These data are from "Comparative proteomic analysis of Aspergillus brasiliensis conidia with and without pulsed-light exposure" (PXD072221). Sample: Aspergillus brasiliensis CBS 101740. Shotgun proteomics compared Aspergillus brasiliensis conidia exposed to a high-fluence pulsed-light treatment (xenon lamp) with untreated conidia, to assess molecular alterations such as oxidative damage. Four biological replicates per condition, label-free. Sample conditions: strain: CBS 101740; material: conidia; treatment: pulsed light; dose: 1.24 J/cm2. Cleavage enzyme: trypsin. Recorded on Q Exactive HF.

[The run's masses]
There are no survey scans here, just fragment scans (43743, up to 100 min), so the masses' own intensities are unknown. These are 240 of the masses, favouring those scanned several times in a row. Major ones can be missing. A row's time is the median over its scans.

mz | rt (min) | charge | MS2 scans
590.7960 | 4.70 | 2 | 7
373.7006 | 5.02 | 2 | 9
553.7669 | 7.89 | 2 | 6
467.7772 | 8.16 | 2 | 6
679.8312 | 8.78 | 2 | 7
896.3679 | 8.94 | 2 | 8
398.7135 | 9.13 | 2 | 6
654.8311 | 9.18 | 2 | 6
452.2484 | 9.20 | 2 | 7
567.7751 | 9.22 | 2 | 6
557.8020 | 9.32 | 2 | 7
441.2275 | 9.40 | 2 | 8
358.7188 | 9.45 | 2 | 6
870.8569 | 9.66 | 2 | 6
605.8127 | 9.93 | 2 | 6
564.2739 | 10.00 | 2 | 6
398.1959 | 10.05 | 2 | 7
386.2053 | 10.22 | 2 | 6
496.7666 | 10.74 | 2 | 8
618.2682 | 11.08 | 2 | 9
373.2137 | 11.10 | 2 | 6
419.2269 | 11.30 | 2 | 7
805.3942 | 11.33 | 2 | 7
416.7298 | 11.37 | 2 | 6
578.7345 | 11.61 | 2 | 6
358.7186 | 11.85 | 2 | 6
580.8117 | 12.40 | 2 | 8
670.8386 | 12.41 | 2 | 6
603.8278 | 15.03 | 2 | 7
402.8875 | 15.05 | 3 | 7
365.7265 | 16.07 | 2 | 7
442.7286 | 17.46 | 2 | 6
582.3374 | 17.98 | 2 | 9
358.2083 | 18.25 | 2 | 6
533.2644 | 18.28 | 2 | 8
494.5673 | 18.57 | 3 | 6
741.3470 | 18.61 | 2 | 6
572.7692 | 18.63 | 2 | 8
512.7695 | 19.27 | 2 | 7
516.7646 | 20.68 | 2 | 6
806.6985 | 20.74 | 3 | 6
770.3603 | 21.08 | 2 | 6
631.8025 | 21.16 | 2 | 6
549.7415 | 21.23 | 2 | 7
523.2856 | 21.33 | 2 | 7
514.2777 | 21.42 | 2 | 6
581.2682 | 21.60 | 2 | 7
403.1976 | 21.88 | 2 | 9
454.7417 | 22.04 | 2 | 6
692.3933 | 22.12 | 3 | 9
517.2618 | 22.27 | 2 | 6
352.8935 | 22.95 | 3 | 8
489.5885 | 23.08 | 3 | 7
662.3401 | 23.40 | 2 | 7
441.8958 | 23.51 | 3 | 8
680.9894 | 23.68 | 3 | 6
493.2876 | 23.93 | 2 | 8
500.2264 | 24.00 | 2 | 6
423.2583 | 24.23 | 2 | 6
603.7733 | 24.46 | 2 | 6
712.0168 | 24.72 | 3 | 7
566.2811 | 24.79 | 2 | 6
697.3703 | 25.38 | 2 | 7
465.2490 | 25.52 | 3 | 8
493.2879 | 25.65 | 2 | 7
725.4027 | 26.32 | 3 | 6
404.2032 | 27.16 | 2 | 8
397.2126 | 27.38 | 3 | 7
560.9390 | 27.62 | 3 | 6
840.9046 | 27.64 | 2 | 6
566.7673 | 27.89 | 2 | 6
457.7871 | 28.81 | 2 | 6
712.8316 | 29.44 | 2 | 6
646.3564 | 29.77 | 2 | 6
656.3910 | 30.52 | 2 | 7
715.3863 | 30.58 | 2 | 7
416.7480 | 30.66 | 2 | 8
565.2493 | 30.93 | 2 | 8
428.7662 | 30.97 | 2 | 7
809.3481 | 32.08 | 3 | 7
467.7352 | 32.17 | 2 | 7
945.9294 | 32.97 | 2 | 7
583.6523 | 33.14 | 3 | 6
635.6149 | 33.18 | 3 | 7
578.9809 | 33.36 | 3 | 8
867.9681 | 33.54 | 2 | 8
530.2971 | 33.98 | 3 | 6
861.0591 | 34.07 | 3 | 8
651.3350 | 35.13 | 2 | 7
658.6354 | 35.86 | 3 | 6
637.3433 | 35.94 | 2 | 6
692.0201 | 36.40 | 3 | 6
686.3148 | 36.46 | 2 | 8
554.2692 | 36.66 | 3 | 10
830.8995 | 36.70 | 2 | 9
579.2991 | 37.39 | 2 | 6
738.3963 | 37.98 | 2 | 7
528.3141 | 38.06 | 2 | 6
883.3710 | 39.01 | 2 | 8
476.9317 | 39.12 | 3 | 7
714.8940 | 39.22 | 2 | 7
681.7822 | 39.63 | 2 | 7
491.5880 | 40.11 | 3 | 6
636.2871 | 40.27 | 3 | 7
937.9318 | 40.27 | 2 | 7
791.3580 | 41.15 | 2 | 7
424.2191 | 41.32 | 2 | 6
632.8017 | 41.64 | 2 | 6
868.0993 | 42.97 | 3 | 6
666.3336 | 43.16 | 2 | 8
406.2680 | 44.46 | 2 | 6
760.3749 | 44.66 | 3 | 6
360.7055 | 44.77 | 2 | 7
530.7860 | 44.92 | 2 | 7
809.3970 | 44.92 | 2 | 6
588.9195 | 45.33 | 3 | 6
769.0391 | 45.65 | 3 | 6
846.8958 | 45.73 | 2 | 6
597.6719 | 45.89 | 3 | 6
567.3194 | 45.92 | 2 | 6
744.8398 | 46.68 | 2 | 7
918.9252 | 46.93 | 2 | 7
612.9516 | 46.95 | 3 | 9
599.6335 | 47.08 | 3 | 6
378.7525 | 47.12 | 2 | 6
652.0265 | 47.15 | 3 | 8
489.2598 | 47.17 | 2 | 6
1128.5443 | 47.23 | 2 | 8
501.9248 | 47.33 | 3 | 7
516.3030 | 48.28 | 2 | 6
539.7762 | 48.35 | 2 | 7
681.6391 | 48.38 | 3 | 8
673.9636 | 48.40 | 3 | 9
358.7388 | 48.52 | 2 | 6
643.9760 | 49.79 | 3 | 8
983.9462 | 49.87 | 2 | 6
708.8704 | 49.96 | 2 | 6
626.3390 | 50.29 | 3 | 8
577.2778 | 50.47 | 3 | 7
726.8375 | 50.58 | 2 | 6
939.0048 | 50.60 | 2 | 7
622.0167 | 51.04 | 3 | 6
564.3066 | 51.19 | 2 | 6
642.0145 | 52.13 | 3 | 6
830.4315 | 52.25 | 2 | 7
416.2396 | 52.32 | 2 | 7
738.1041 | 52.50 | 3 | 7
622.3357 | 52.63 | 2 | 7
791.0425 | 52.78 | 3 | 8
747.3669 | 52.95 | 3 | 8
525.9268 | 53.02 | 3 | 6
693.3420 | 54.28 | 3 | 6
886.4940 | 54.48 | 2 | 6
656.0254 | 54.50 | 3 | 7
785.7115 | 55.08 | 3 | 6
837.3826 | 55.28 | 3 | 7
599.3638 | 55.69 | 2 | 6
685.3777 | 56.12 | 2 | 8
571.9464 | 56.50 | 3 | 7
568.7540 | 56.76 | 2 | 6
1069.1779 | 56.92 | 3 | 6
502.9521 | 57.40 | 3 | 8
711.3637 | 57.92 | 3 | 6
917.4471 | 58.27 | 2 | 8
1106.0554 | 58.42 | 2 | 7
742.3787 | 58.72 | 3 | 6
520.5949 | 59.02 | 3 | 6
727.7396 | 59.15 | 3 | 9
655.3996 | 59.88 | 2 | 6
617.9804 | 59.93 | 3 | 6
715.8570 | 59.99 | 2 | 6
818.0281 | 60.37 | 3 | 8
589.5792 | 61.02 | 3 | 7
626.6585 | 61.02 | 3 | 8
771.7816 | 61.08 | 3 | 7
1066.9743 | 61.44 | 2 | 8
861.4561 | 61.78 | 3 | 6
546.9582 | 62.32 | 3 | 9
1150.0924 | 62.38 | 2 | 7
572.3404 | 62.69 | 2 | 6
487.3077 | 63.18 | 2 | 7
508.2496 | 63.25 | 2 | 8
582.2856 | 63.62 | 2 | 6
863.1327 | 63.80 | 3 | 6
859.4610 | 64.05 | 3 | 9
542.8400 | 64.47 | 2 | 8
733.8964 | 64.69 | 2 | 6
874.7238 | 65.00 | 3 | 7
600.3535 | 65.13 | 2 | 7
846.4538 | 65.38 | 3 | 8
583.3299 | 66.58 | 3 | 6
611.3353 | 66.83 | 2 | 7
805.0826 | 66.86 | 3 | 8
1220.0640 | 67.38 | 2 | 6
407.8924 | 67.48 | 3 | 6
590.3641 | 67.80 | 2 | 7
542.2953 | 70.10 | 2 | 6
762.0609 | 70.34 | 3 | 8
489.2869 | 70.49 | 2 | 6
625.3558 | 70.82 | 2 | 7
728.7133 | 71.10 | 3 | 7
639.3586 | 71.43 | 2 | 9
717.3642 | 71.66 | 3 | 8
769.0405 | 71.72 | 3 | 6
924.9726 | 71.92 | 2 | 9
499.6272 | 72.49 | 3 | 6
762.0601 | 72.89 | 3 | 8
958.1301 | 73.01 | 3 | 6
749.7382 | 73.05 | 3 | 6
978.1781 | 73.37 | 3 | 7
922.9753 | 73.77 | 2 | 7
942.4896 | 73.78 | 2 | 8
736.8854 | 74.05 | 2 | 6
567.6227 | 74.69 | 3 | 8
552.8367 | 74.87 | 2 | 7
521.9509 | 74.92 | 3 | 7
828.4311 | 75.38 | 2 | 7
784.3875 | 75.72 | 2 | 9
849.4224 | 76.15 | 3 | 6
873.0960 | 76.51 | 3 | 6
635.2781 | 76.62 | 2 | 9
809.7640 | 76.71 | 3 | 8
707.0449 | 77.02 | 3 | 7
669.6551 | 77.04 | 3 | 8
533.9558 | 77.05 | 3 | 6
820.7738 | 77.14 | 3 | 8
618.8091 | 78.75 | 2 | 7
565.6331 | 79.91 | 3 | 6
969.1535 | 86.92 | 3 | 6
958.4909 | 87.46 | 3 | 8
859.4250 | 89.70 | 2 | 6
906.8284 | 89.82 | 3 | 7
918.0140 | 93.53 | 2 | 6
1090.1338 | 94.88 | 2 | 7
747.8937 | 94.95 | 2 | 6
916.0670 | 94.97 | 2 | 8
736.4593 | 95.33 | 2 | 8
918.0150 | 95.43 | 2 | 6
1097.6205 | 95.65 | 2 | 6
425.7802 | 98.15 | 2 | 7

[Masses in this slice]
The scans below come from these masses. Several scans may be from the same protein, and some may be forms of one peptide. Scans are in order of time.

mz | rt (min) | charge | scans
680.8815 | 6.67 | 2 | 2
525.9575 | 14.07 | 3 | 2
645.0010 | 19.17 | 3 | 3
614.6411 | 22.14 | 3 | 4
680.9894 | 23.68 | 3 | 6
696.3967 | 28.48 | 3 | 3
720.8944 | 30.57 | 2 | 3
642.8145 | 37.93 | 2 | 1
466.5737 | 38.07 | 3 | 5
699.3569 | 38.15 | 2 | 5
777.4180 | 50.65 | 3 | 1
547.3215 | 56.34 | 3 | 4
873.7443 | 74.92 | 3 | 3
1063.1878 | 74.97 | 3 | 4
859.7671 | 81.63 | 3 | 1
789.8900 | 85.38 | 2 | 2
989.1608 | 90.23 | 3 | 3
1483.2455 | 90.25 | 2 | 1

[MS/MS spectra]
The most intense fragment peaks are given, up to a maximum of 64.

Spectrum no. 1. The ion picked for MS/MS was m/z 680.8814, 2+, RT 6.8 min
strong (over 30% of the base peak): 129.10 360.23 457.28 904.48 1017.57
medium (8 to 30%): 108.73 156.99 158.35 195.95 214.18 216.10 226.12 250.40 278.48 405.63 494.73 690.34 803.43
Assignment: TNKITITNDKGR
Chance of being right: 99%
Fragment assignments:
904.48  y8
1017.57  y9
360.23  y3
457.28  b4
690.34  y6
803.43  y7
216.10  b2

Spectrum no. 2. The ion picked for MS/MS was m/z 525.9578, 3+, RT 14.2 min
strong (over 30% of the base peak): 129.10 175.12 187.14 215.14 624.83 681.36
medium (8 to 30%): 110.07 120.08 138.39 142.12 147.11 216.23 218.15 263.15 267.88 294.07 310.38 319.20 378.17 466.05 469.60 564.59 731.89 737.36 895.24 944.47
Assignment: LTISDEDKQKVTAK
Chance of being right: 90%
Fragment assignments:
624.83  y11++
187.14  a2
129.10  y1-H2O
681.36  y12++
215.14  b2
731.89  y13++
147.11  y1
218.15  y2
319.20  y3

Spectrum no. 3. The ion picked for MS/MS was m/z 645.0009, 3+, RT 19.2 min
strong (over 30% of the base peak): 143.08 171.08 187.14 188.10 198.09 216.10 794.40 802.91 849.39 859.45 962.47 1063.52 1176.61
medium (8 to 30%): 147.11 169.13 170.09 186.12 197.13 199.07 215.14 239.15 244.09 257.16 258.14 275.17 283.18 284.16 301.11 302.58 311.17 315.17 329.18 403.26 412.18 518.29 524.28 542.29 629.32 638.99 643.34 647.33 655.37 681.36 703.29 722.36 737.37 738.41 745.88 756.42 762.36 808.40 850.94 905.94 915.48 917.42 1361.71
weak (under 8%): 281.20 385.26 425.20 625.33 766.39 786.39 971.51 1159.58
Assignment: NTINEGKLTISDEDKQK
Chance of being right: 99%
Fragment assignments:
849.39  y7
216.10  b2
188.10  a2
802.91  y14++
1063.52  y9
859.45  y15++
198.09  b2-H2O
1176.61  y10
962.47  y8
187.14  internal TI-CO
794.40  y14-NH3++
762.36  y6
403.26  y3
681.36  y12++
311.17  b3-H2O
186.12  internal GK
647.33  y5
258.14  y2-NH3
244.09  internal NE
275.17  y2
745.88  y13++
329.18  b3
257.16  y2-H2O
638.99  precursor-H2O+++
301.11  internal NEG
147.11  y1
518.29  y4
215.14  internal TI
737.37  y13-NH3++
197.13  internal TI-H2O
199.07  b2-NH3
1361.71  y12
629.32  y5-H2O
315.17  y5-H2O++
850.94  y15-NH3++
425.20  y7++
1159.58  y10-NH3
971.51  b9
385.26  y3-H2O

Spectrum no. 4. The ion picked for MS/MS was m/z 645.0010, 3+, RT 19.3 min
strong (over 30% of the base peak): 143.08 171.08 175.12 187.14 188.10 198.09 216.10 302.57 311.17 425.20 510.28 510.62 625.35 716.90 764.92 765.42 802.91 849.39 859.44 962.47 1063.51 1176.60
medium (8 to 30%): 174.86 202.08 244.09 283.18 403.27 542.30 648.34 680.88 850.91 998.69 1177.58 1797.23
The same precursor as scan 3 and at about the same time. The peaks in common include that scan's y3, y7, y7++, y8, y9, y10, y14++ and y15++.
Assignment: NTINEGKLTISDEDKQK
Chance of being right: 90%
Fragment assignments:
849.39  y7
216.10  b2
802.91  y14++
188.10  a2
859.44  y15++
962.47  y8
198.09  b2-H2O
311.17  b3-H2O
1063.51  y9
1176.60  y10
425.20  y7++
403.27  y3
244.09  internal NE

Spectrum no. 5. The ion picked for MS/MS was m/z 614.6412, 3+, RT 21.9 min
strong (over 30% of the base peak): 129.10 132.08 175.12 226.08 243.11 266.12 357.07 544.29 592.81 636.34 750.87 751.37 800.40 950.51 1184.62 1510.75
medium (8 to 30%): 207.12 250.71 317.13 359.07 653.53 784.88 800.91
Assignment: NQVAMNPHNTVFDAKR
Chance of being right: 90%
Fragment assignments:
592.81  y10++
243.11  b2
751.37  y13++ isotope
800.40  y14++
175.12  y1
226.08  b2-NH3
544.29  y9++
950.51  y8
750.87  y13++
636.34  y5
1184.62  y10
317.13  internal AMN

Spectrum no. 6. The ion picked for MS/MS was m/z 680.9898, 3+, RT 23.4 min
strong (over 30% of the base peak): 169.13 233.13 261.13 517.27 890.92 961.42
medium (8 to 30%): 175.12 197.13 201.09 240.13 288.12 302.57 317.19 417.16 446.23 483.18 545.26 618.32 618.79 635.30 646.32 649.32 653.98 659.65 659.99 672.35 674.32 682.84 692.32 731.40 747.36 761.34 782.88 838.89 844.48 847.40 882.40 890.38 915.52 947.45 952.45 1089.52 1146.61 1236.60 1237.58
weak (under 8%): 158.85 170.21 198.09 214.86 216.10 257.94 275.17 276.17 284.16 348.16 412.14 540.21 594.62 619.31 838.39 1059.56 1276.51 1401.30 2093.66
Assignment: M(+15.99)LSEAEKFKAEDEAEAAR
Chance of being right: 99%
Fragment assignments:
233.13  a2
890.92  y16++
961.42  y9
261.13  b2
517.27  y5
1089.52  y10
890.38  y8
782.88  y14++
761.34  y7
1236.60  y11
646.32  y6
682.84  y12++
952.45  b8
947.45  y17++
847.40  y15++
545.26  y10++
175.12  y1
446.23  y4
317.19  y3
747.36  y13++
838.89  y15-NH3++
288.12  internal SEA
197.13  b2-CH4SO
201.09  internal EA
882.40  y16-NH3++
417.16  internal SEAE
618.79  y11++
838.39  y15-H2O++
276.17  internal KF
348.16  b3
284.16  b3-CH4SO
Looks chimeric with: QSSGSALLTGNAGAK, charge 2, m/z 681.35; its peaks: b2 216.10, y3 275.17, y7 618.32, y8 731.40, y9 844.48, y10 915.52, y13 1146.61

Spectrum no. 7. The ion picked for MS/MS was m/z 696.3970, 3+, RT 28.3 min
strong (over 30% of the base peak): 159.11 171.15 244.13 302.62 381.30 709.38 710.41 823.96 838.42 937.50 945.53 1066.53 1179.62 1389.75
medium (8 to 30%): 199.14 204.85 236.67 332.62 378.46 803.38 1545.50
Assignment: VVDKAGKPIIEVEFKGETK
Chance of being right: 90%
Fragment assignments:
171.15  a2
1066.53  y9
1179.62  y10
244.13  internal DK
1389.75  y12
838.42  y7
709.38  y6
937.50  y8
199.14  b2

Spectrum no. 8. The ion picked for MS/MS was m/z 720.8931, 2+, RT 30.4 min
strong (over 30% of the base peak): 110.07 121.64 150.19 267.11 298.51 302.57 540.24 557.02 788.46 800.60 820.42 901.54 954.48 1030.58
Assignment: SSVHEIVLVGGSTR
Chance of being right: 60%
Alternatives: another sequence or form 40%
Fragment assignments:
110.07  imm. H
901.54  y9
540.24  b5
1030.58  y10
788.46  y8
267.11  internal HE

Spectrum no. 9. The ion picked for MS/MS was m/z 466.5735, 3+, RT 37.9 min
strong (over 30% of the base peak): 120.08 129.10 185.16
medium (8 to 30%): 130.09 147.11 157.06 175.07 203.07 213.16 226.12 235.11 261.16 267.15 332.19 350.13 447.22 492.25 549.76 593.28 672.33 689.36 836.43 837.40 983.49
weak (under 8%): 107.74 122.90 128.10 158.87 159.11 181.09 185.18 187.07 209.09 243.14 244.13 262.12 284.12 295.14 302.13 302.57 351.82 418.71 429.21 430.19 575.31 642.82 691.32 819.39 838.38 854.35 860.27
Assignment: LVSDFFNKDANK
Chance of being right: 99%
Fragment assignments:
120.08  imm. F
185.16  a2
129.10  y1-H2O
689.36  y6
836.43  y7
593.28  y10++
147.11  y1
203.07  internal SD
332.19  y3
447.22  y4
130.09  y1-NH3
213.16  b2
175.07  internal SD-CO
350.13  internal SDF
492.25  y8++
267.15  internal FF-CO
983.49  y8
549.76  y9++
672.33  y6-NH3
261.16  y2
243.14  y2-H2O
418.71  y7++
575.31  y5
819.39  y7-NH3
302.13  internal VSD
642.82  y11++
429.21  y4-H2O
284.12  internal VSD-H2O
244.13  y2-NH3
262.12  internal FN
430.19  y4-NH3
187.07  internal DA
295.14  internal FF

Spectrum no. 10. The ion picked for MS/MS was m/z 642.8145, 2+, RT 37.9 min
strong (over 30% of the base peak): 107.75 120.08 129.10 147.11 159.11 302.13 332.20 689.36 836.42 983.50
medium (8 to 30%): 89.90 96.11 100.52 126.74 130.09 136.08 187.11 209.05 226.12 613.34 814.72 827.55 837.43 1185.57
Against scan 9, the neutral mass is about 113.08 Da lighter. Shared peaks include scan 9's y1, y3, y6, y7 and y8.
Assignment: VSDFFNKDANK
Chance of being right: 99%
Fragment assignments:
120.08  imm. F
129.10  y1-H2O
302.13  b3
147.11  y1
689.36  y6
983.50  y8
332.20  y3
159.11  a2
836.42  y7
187.11  b2
1185.57  y10
130.09  y1-NH3

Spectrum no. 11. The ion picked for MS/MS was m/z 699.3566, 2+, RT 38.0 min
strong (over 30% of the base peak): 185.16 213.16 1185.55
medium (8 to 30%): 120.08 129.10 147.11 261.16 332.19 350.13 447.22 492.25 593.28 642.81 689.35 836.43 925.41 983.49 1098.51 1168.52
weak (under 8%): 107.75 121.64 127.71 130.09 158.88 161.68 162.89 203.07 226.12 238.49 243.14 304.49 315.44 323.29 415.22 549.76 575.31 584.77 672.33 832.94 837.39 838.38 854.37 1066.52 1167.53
The same neutral mass as scan 9, in a different charge state and at about the same time. Shared peaks include that scan's y5, y6, y7, y8, y8++, y9++, y10++ and y11++.
Assignment: LVSDFFNKDANK
Chance of being right: 99%
Fragment assignments:
185.16  a2
1185.55  y10
213.16  b2
129.10  y1-H2O
120.08  imm. F
593.28  y10++
836.43  y7
147.11  y1
689.35  y6
447.22  y4
983.49  y8
1168.52  y10-NH3
492.25  y8++
332.19  y3
1098.51  y9
642.81  y11++
350.13  internal SDF
261.16  y2
549.76  y9++
1167.53  y10-H2O
575.31  y5
243.14  y2-H2O
130.09  y1-NH3
415.22  b4
203.07  internal SD
1066.52  b9
584.77  y10-NH3++
672.33  y6-NH3

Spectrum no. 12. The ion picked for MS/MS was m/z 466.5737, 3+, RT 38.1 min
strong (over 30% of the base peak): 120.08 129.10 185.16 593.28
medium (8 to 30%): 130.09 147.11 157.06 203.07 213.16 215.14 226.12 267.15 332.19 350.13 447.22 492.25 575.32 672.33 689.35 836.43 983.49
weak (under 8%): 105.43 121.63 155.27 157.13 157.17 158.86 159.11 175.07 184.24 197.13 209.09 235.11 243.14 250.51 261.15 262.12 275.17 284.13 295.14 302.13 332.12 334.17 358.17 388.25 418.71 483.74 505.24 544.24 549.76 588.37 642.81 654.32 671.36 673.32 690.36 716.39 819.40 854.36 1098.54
Same precursor as scan 9 and at about the same time. Shared peaks include that scan's y6, y7, y7++, y8, y8++, y9++, y10++ and y11++.
Assignment: LVSDFFNKDANK
Chance of being right: 99%
Fragment assignments:
120.08  imm. F
185.16  a2
129.10  y1-H2O
593.28  y10++
836.43  y7
492.25  y8++
147.11  y1
332.19  y3
130.09  y1-NH3
213.16  b2
689.35  y6
203.07  internal SD
983.49  y8
350.13  internal SDF
267.15  internal FF-CO
575.32  y5
672.33  y6-NH3
447.22  y4
261.15  y2
418.71  y7++
819.40  y7-NH3
175.07  internal SD-CO
483.74  y8-NH3++
642.81  y11++
549.76  y9++
243.14  y2-H2O
284.13  internal VSD-H2O
295.14  internal FF
1098.54  y9
505.24  internal FNKD
332.12  internal SDF-H2O
671.36  y6-H2O
358.17  internal NKD
302.13  internal VSD

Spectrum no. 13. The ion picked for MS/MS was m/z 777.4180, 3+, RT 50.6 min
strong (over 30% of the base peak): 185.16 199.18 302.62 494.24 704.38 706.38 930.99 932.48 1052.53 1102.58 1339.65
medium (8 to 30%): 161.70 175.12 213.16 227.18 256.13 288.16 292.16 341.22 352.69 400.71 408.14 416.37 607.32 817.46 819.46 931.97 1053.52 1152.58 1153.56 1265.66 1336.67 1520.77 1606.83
Assignment: IINEPTAAAIAYGLDKKAEGER
Chance of being right: 90%
Fragment assignments:
930.99  y18++
199.18  a2
932.48  y8
1102.58  y10
1052.53  y20++
1336.67  y12
817.46  y7
1265.66  y11
227.18  b2
175.12  y1
341.22  b3
400.71  y7-NH3++

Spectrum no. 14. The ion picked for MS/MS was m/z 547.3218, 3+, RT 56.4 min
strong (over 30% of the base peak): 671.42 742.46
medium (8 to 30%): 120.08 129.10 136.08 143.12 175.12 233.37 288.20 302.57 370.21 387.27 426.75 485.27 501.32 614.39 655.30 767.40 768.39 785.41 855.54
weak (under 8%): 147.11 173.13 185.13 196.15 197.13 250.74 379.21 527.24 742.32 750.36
Assignment: QATKDAGLIAGLNVLR
Chance of being right: 99%
Fragment assignments:
742.46  y7
671.42  y6
501.32  y4
767.40  b8-H2O
768.39  b8-NH3
785.41  b8
175.12  y1
855.54  y8
655.30  b7-NH3
485.27  b10++
614.39  y5
288.20  y2
387.27  y3
527.24  b5-NH3
185.13  internal IA

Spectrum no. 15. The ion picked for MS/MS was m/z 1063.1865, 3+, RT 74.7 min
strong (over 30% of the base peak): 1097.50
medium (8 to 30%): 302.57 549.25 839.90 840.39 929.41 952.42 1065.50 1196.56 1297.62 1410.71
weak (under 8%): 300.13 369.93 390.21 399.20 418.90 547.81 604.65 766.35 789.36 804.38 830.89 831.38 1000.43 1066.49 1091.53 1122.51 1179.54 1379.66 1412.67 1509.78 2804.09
Assignment: MRETAEAYLGGTVNNAVITVPAYFNDSQR
Chance of being right: 99%
Fragment assignments:
1097.50  y9
1297.62  y11
1410.71  y12
839.90  b16++
1065.50  b9
1196.56  y10
549.25  y9++
929.41  y7
952.42  b8
1509.78  y13
789.36  b7
300.13  internal NNA
390.21  y3
766.35  y6
1379.66  b13
831.38  b16-NH3++
830.89  b16-H2O++
1179.54  b11
1122.51  b10
399.20  internal VNNA
804.38  b15++

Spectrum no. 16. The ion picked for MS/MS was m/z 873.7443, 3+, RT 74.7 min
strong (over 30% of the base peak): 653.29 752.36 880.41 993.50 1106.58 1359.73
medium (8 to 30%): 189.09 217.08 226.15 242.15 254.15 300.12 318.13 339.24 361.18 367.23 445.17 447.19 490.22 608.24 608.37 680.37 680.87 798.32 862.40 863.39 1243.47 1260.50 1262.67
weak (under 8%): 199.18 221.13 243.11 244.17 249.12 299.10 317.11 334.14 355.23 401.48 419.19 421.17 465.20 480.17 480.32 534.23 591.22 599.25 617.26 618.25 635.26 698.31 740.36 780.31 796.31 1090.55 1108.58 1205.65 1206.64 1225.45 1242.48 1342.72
Assignment: SETFSTYSDNQPGVLIQVYEGER
Chance of being right: 99%
Fragment assignments:
880.41  y7
1359.73  y12
1106.58  y9
993.50  y8
653.29  b6
752.36  y6
361.18  y3
254.15  internal PGV
318.13  b3
217.08  b2
300.12  b3-H2O
863.39  y7-NH3
1262.67  y11
490.22  y4
367.23  internal PGVL
447.19  b4-H2O
189.09  a2
1260.50  b11
862.40  y7-H2O
680.87  y12++ isotope
1243.47  b11-NH3
242.15  internal IQ
680.37  y12++
798.32  b7-H2O
445.17  internal SDNQ
1205.65  y10
480.32  internal PGVLI
243.11  internal NQ
635.26  b6-H2O
1242.48  b11-H2O
465.20  b4
480.17  internal YSDN
249.12  internal TF
221.13  internal TF-CO
299.10  internal SDN-H2O
355.23  internal LIQ
317.11  internal SDN
534.23  b5-H2O

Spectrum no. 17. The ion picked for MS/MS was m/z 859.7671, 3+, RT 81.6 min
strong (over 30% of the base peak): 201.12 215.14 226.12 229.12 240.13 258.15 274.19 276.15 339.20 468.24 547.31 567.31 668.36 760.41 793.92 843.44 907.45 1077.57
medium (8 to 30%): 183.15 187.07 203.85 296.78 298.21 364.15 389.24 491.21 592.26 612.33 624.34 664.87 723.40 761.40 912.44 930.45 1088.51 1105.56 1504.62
Assignment: GVPQIEVTFDLDAN(+0.98)GIM(+15.99)NVSAIEK
Chance of being right: 45%
Alternatives: GVPQIEVTFDLDANGIM(+15.99)NVSAIEK with an M+1 precursor 45%
Fragment assignments, assuming the first:
907.45  y8
547.31  y5
567.31  internal PQIEV
468.24  internal PQIE
276.15  y2
339.20  internal PQI
258.15  y2-H2O
760.41  y7
1077.57  y10
668.36  internal PQIEVT
624.34  b6
364.15  internal TFD
723.40  b7
389.24  y3
491.21  internal FDLD

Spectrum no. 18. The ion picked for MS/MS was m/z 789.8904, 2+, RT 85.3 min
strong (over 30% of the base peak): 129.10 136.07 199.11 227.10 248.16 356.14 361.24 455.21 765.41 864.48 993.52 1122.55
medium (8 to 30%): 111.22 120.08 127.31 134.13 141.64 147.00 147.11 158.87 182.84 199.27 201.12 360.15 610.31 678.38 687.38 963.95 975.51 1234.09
Assignment: (-17.03)-QFTPEEVSSMVLTK
Chance of being right: 99%
Fragment assignments:
356.14  internal PEE
765.41  y7
227.10  internal PE
199.11  internal TP
864.48  y8
361.24  y3
993.52  y9
248.16  y2
129.10  y1-H2O
455.21  internal PEEV
610.31  y11++
147.11  y1
975.51  y9-H2O
360.15  b3
120.08  imm. F
678.38  y6

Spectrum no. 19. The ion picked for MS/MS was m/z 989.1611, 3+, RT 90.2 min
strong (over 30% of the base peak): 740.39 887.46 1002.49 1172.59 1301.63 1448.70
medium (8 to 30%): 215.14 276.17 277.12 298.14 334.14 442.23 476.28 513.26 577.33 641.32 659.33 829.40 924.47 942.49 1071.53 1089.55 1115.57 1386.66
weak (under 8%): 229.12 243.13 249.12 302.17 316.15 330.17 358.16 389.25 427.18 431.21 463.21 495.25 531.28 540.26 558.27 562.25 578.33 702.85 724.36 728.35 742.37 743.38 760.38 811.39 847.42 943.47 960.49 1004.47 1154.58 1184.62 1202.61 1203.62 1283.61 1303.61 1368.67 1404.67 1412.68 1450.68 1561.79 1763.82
Assignment: TLSSAAQTSIEIDSLFEGIDFYTSITR
Chance of being right: 99%
Fragment assignments:
1172.59  y10
1002.49  y8
1301.63  y11
1448.70  y12
887.46  y7
740.39  y6
476.28  y4
577.33  y5
1089.55  b11
1115.57  y9
659.33  b7
277.12  internal FE
298.14  internal IDS-H2O
276.17  y2
334.14  internal FEG
942.49  b10-H2O
215.14  b2
1386.66  b14-H2O
1071.53  b11-H2O
829.40  b9-H2O
513.26  b6-H2O
641.32  b7-H2O
442.23  b5-H2O
1283.61  y11-H2O
760.38  b8
742.37  b8-H2O
960.49  b10
302.17  b3
531.28  b6
943.47  b10-NH3
249.12  internal FE-CO
389.25  y3
229.12  internal ID
358.16  internal EID
431.21  internal TSIE
1203.62  b12 isotope
316.15  internal IDS
847.42  b9
1184.62  b12-H2O
1561.79  y13
243.13  internal IE
1154.58  y10-H2O
1202.61  b12
330.17  internal SIE

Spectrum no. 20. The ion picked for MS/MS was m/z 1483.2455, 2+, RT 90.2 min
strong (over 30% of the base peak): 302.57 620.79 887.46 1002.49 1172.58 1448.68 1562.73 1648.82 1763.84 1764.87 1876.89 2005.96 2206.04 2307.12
Same neutral mass as scan 19, at another charge and at about the same time. The peaks in common include scan 19's y7, y8, y10 and y12.
Assignment: TLSSAAQTSIEIDSLFEGIDFYTSITR
Chance of being right: 90%
Fragment assignments:
1763.84  y15
887.46  y7
1172.58  y10
1448.68  y12
1002.49  y8
1876.89  y16
1648.82  y14
2005.96  y17
2307.12  y20

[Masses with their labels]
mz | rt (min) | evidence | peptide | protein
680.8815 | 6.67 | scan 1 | TNKITITNDKGR | Endoplasmic reticulum chaperone BIP (A0A1L9UND1)
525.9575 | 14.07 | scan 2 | LTISDEDKQKVTAK | Endoplasmic reticulum chaperone BIP (A0A1L9UND1)
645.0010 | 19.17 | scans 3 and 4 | NTINEGKLTISDEDKQK | Endoplasmic reticulum chaperone BIP (A0A1L9UND1)
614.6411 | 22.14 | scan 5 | NQVAMNPHNTVFDAKR | Endoplasmic reticulum chaperone BIP (A0A1L9UND1)
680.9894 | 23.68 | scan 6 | M(+15.99)LSEAEKFKAEDEAEAAR | Endoplasmic reticulum chaperone BIP (A0A1L9UND1)
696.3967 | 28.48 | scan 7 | VVDKAGKPIIEVEFKGETK | Endoplasmic reticulum chaperone BIP (A0A1L9UND1)
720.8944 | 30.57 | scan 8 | SSVHEIVLVGGSTR (uncertain) | Endoplasmic reticulum chaperone BIP (A0A1L9UND1), if the peptide is right
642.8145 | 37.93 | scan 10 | VSDFFNKDANK | Endoplasmic reticulum chaperone BIP (A0A1L9UND1)
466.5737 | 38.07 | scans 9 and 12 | LVSDFFNKDANK | Endoplasmic reticulum chaperone BIP (A0A1L9UND1)
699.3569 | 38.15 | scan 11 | LVSDFFNKDANK | Endoplasmic reticulum chaperone BIP (A0A1L9UND1)
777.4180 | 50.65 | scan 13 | IINEPTAAAIAYGLDKKAEGER | Endoplasmic reticulum chaperone BIP (A0A1L9UND1)
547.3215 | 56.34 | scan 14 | QATKDAGLIAGLNVLR | Endoplasmic reticulum chaperone BIP (A0A1L9UND1)
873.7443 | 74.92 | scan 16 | SETFSTYSDNQPGVLIQVYEGER | Endoplasmic reticulum chaperone BIP (A0A1L9UND1)
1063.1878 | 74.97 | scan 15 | MRETAEAYLGGTVNNAVITVPAYFNDSQR | Endoplasmic reticulum chaperone BIP (A0A1L9UND1)
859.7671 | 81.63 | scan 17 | GVPQIEVTFDLDAN(+0.98)GIM(+15.99)NVSAIEK (uncertain) | Endoplasmic reticulum chaperone BIP (A0A1L9UND1)
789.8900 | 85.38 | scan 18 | (-17.03)-QFTPEEVSSMVLTK | Endoplasmic reticulum chaperone BIP (A0A1L9UND1)
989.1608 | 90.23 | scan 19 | TLSSAAQTSIEIDSLFEGIDFYTSITR | Endoplasmic reticulum chaperone BIP (A0A1L9UND1)
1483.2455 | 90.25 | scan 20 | TLSSAAQTSIEIDSLFEGIDFYTSITR | Endoplasmic reticulum chaperone BIP (A0A1L9UND1)

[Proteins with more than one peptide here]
- Scans 1, 2, 3, 4, 5, 6, 7, 9, 10, 11, 12, 13, 14, 15, 16, 17, 18, 19 and 20: 15 peptides of Endoplasmic reticulum chaperone BIP (ASPBRDRAFT_54786, A0A1L9UND1). These scans cover residues 55-70, 92-191, 271-297, 347-358, 423-445, 468-491, 496-507, 516-533 and 549-569 of its 637 residues. Scan 8 may belong here too.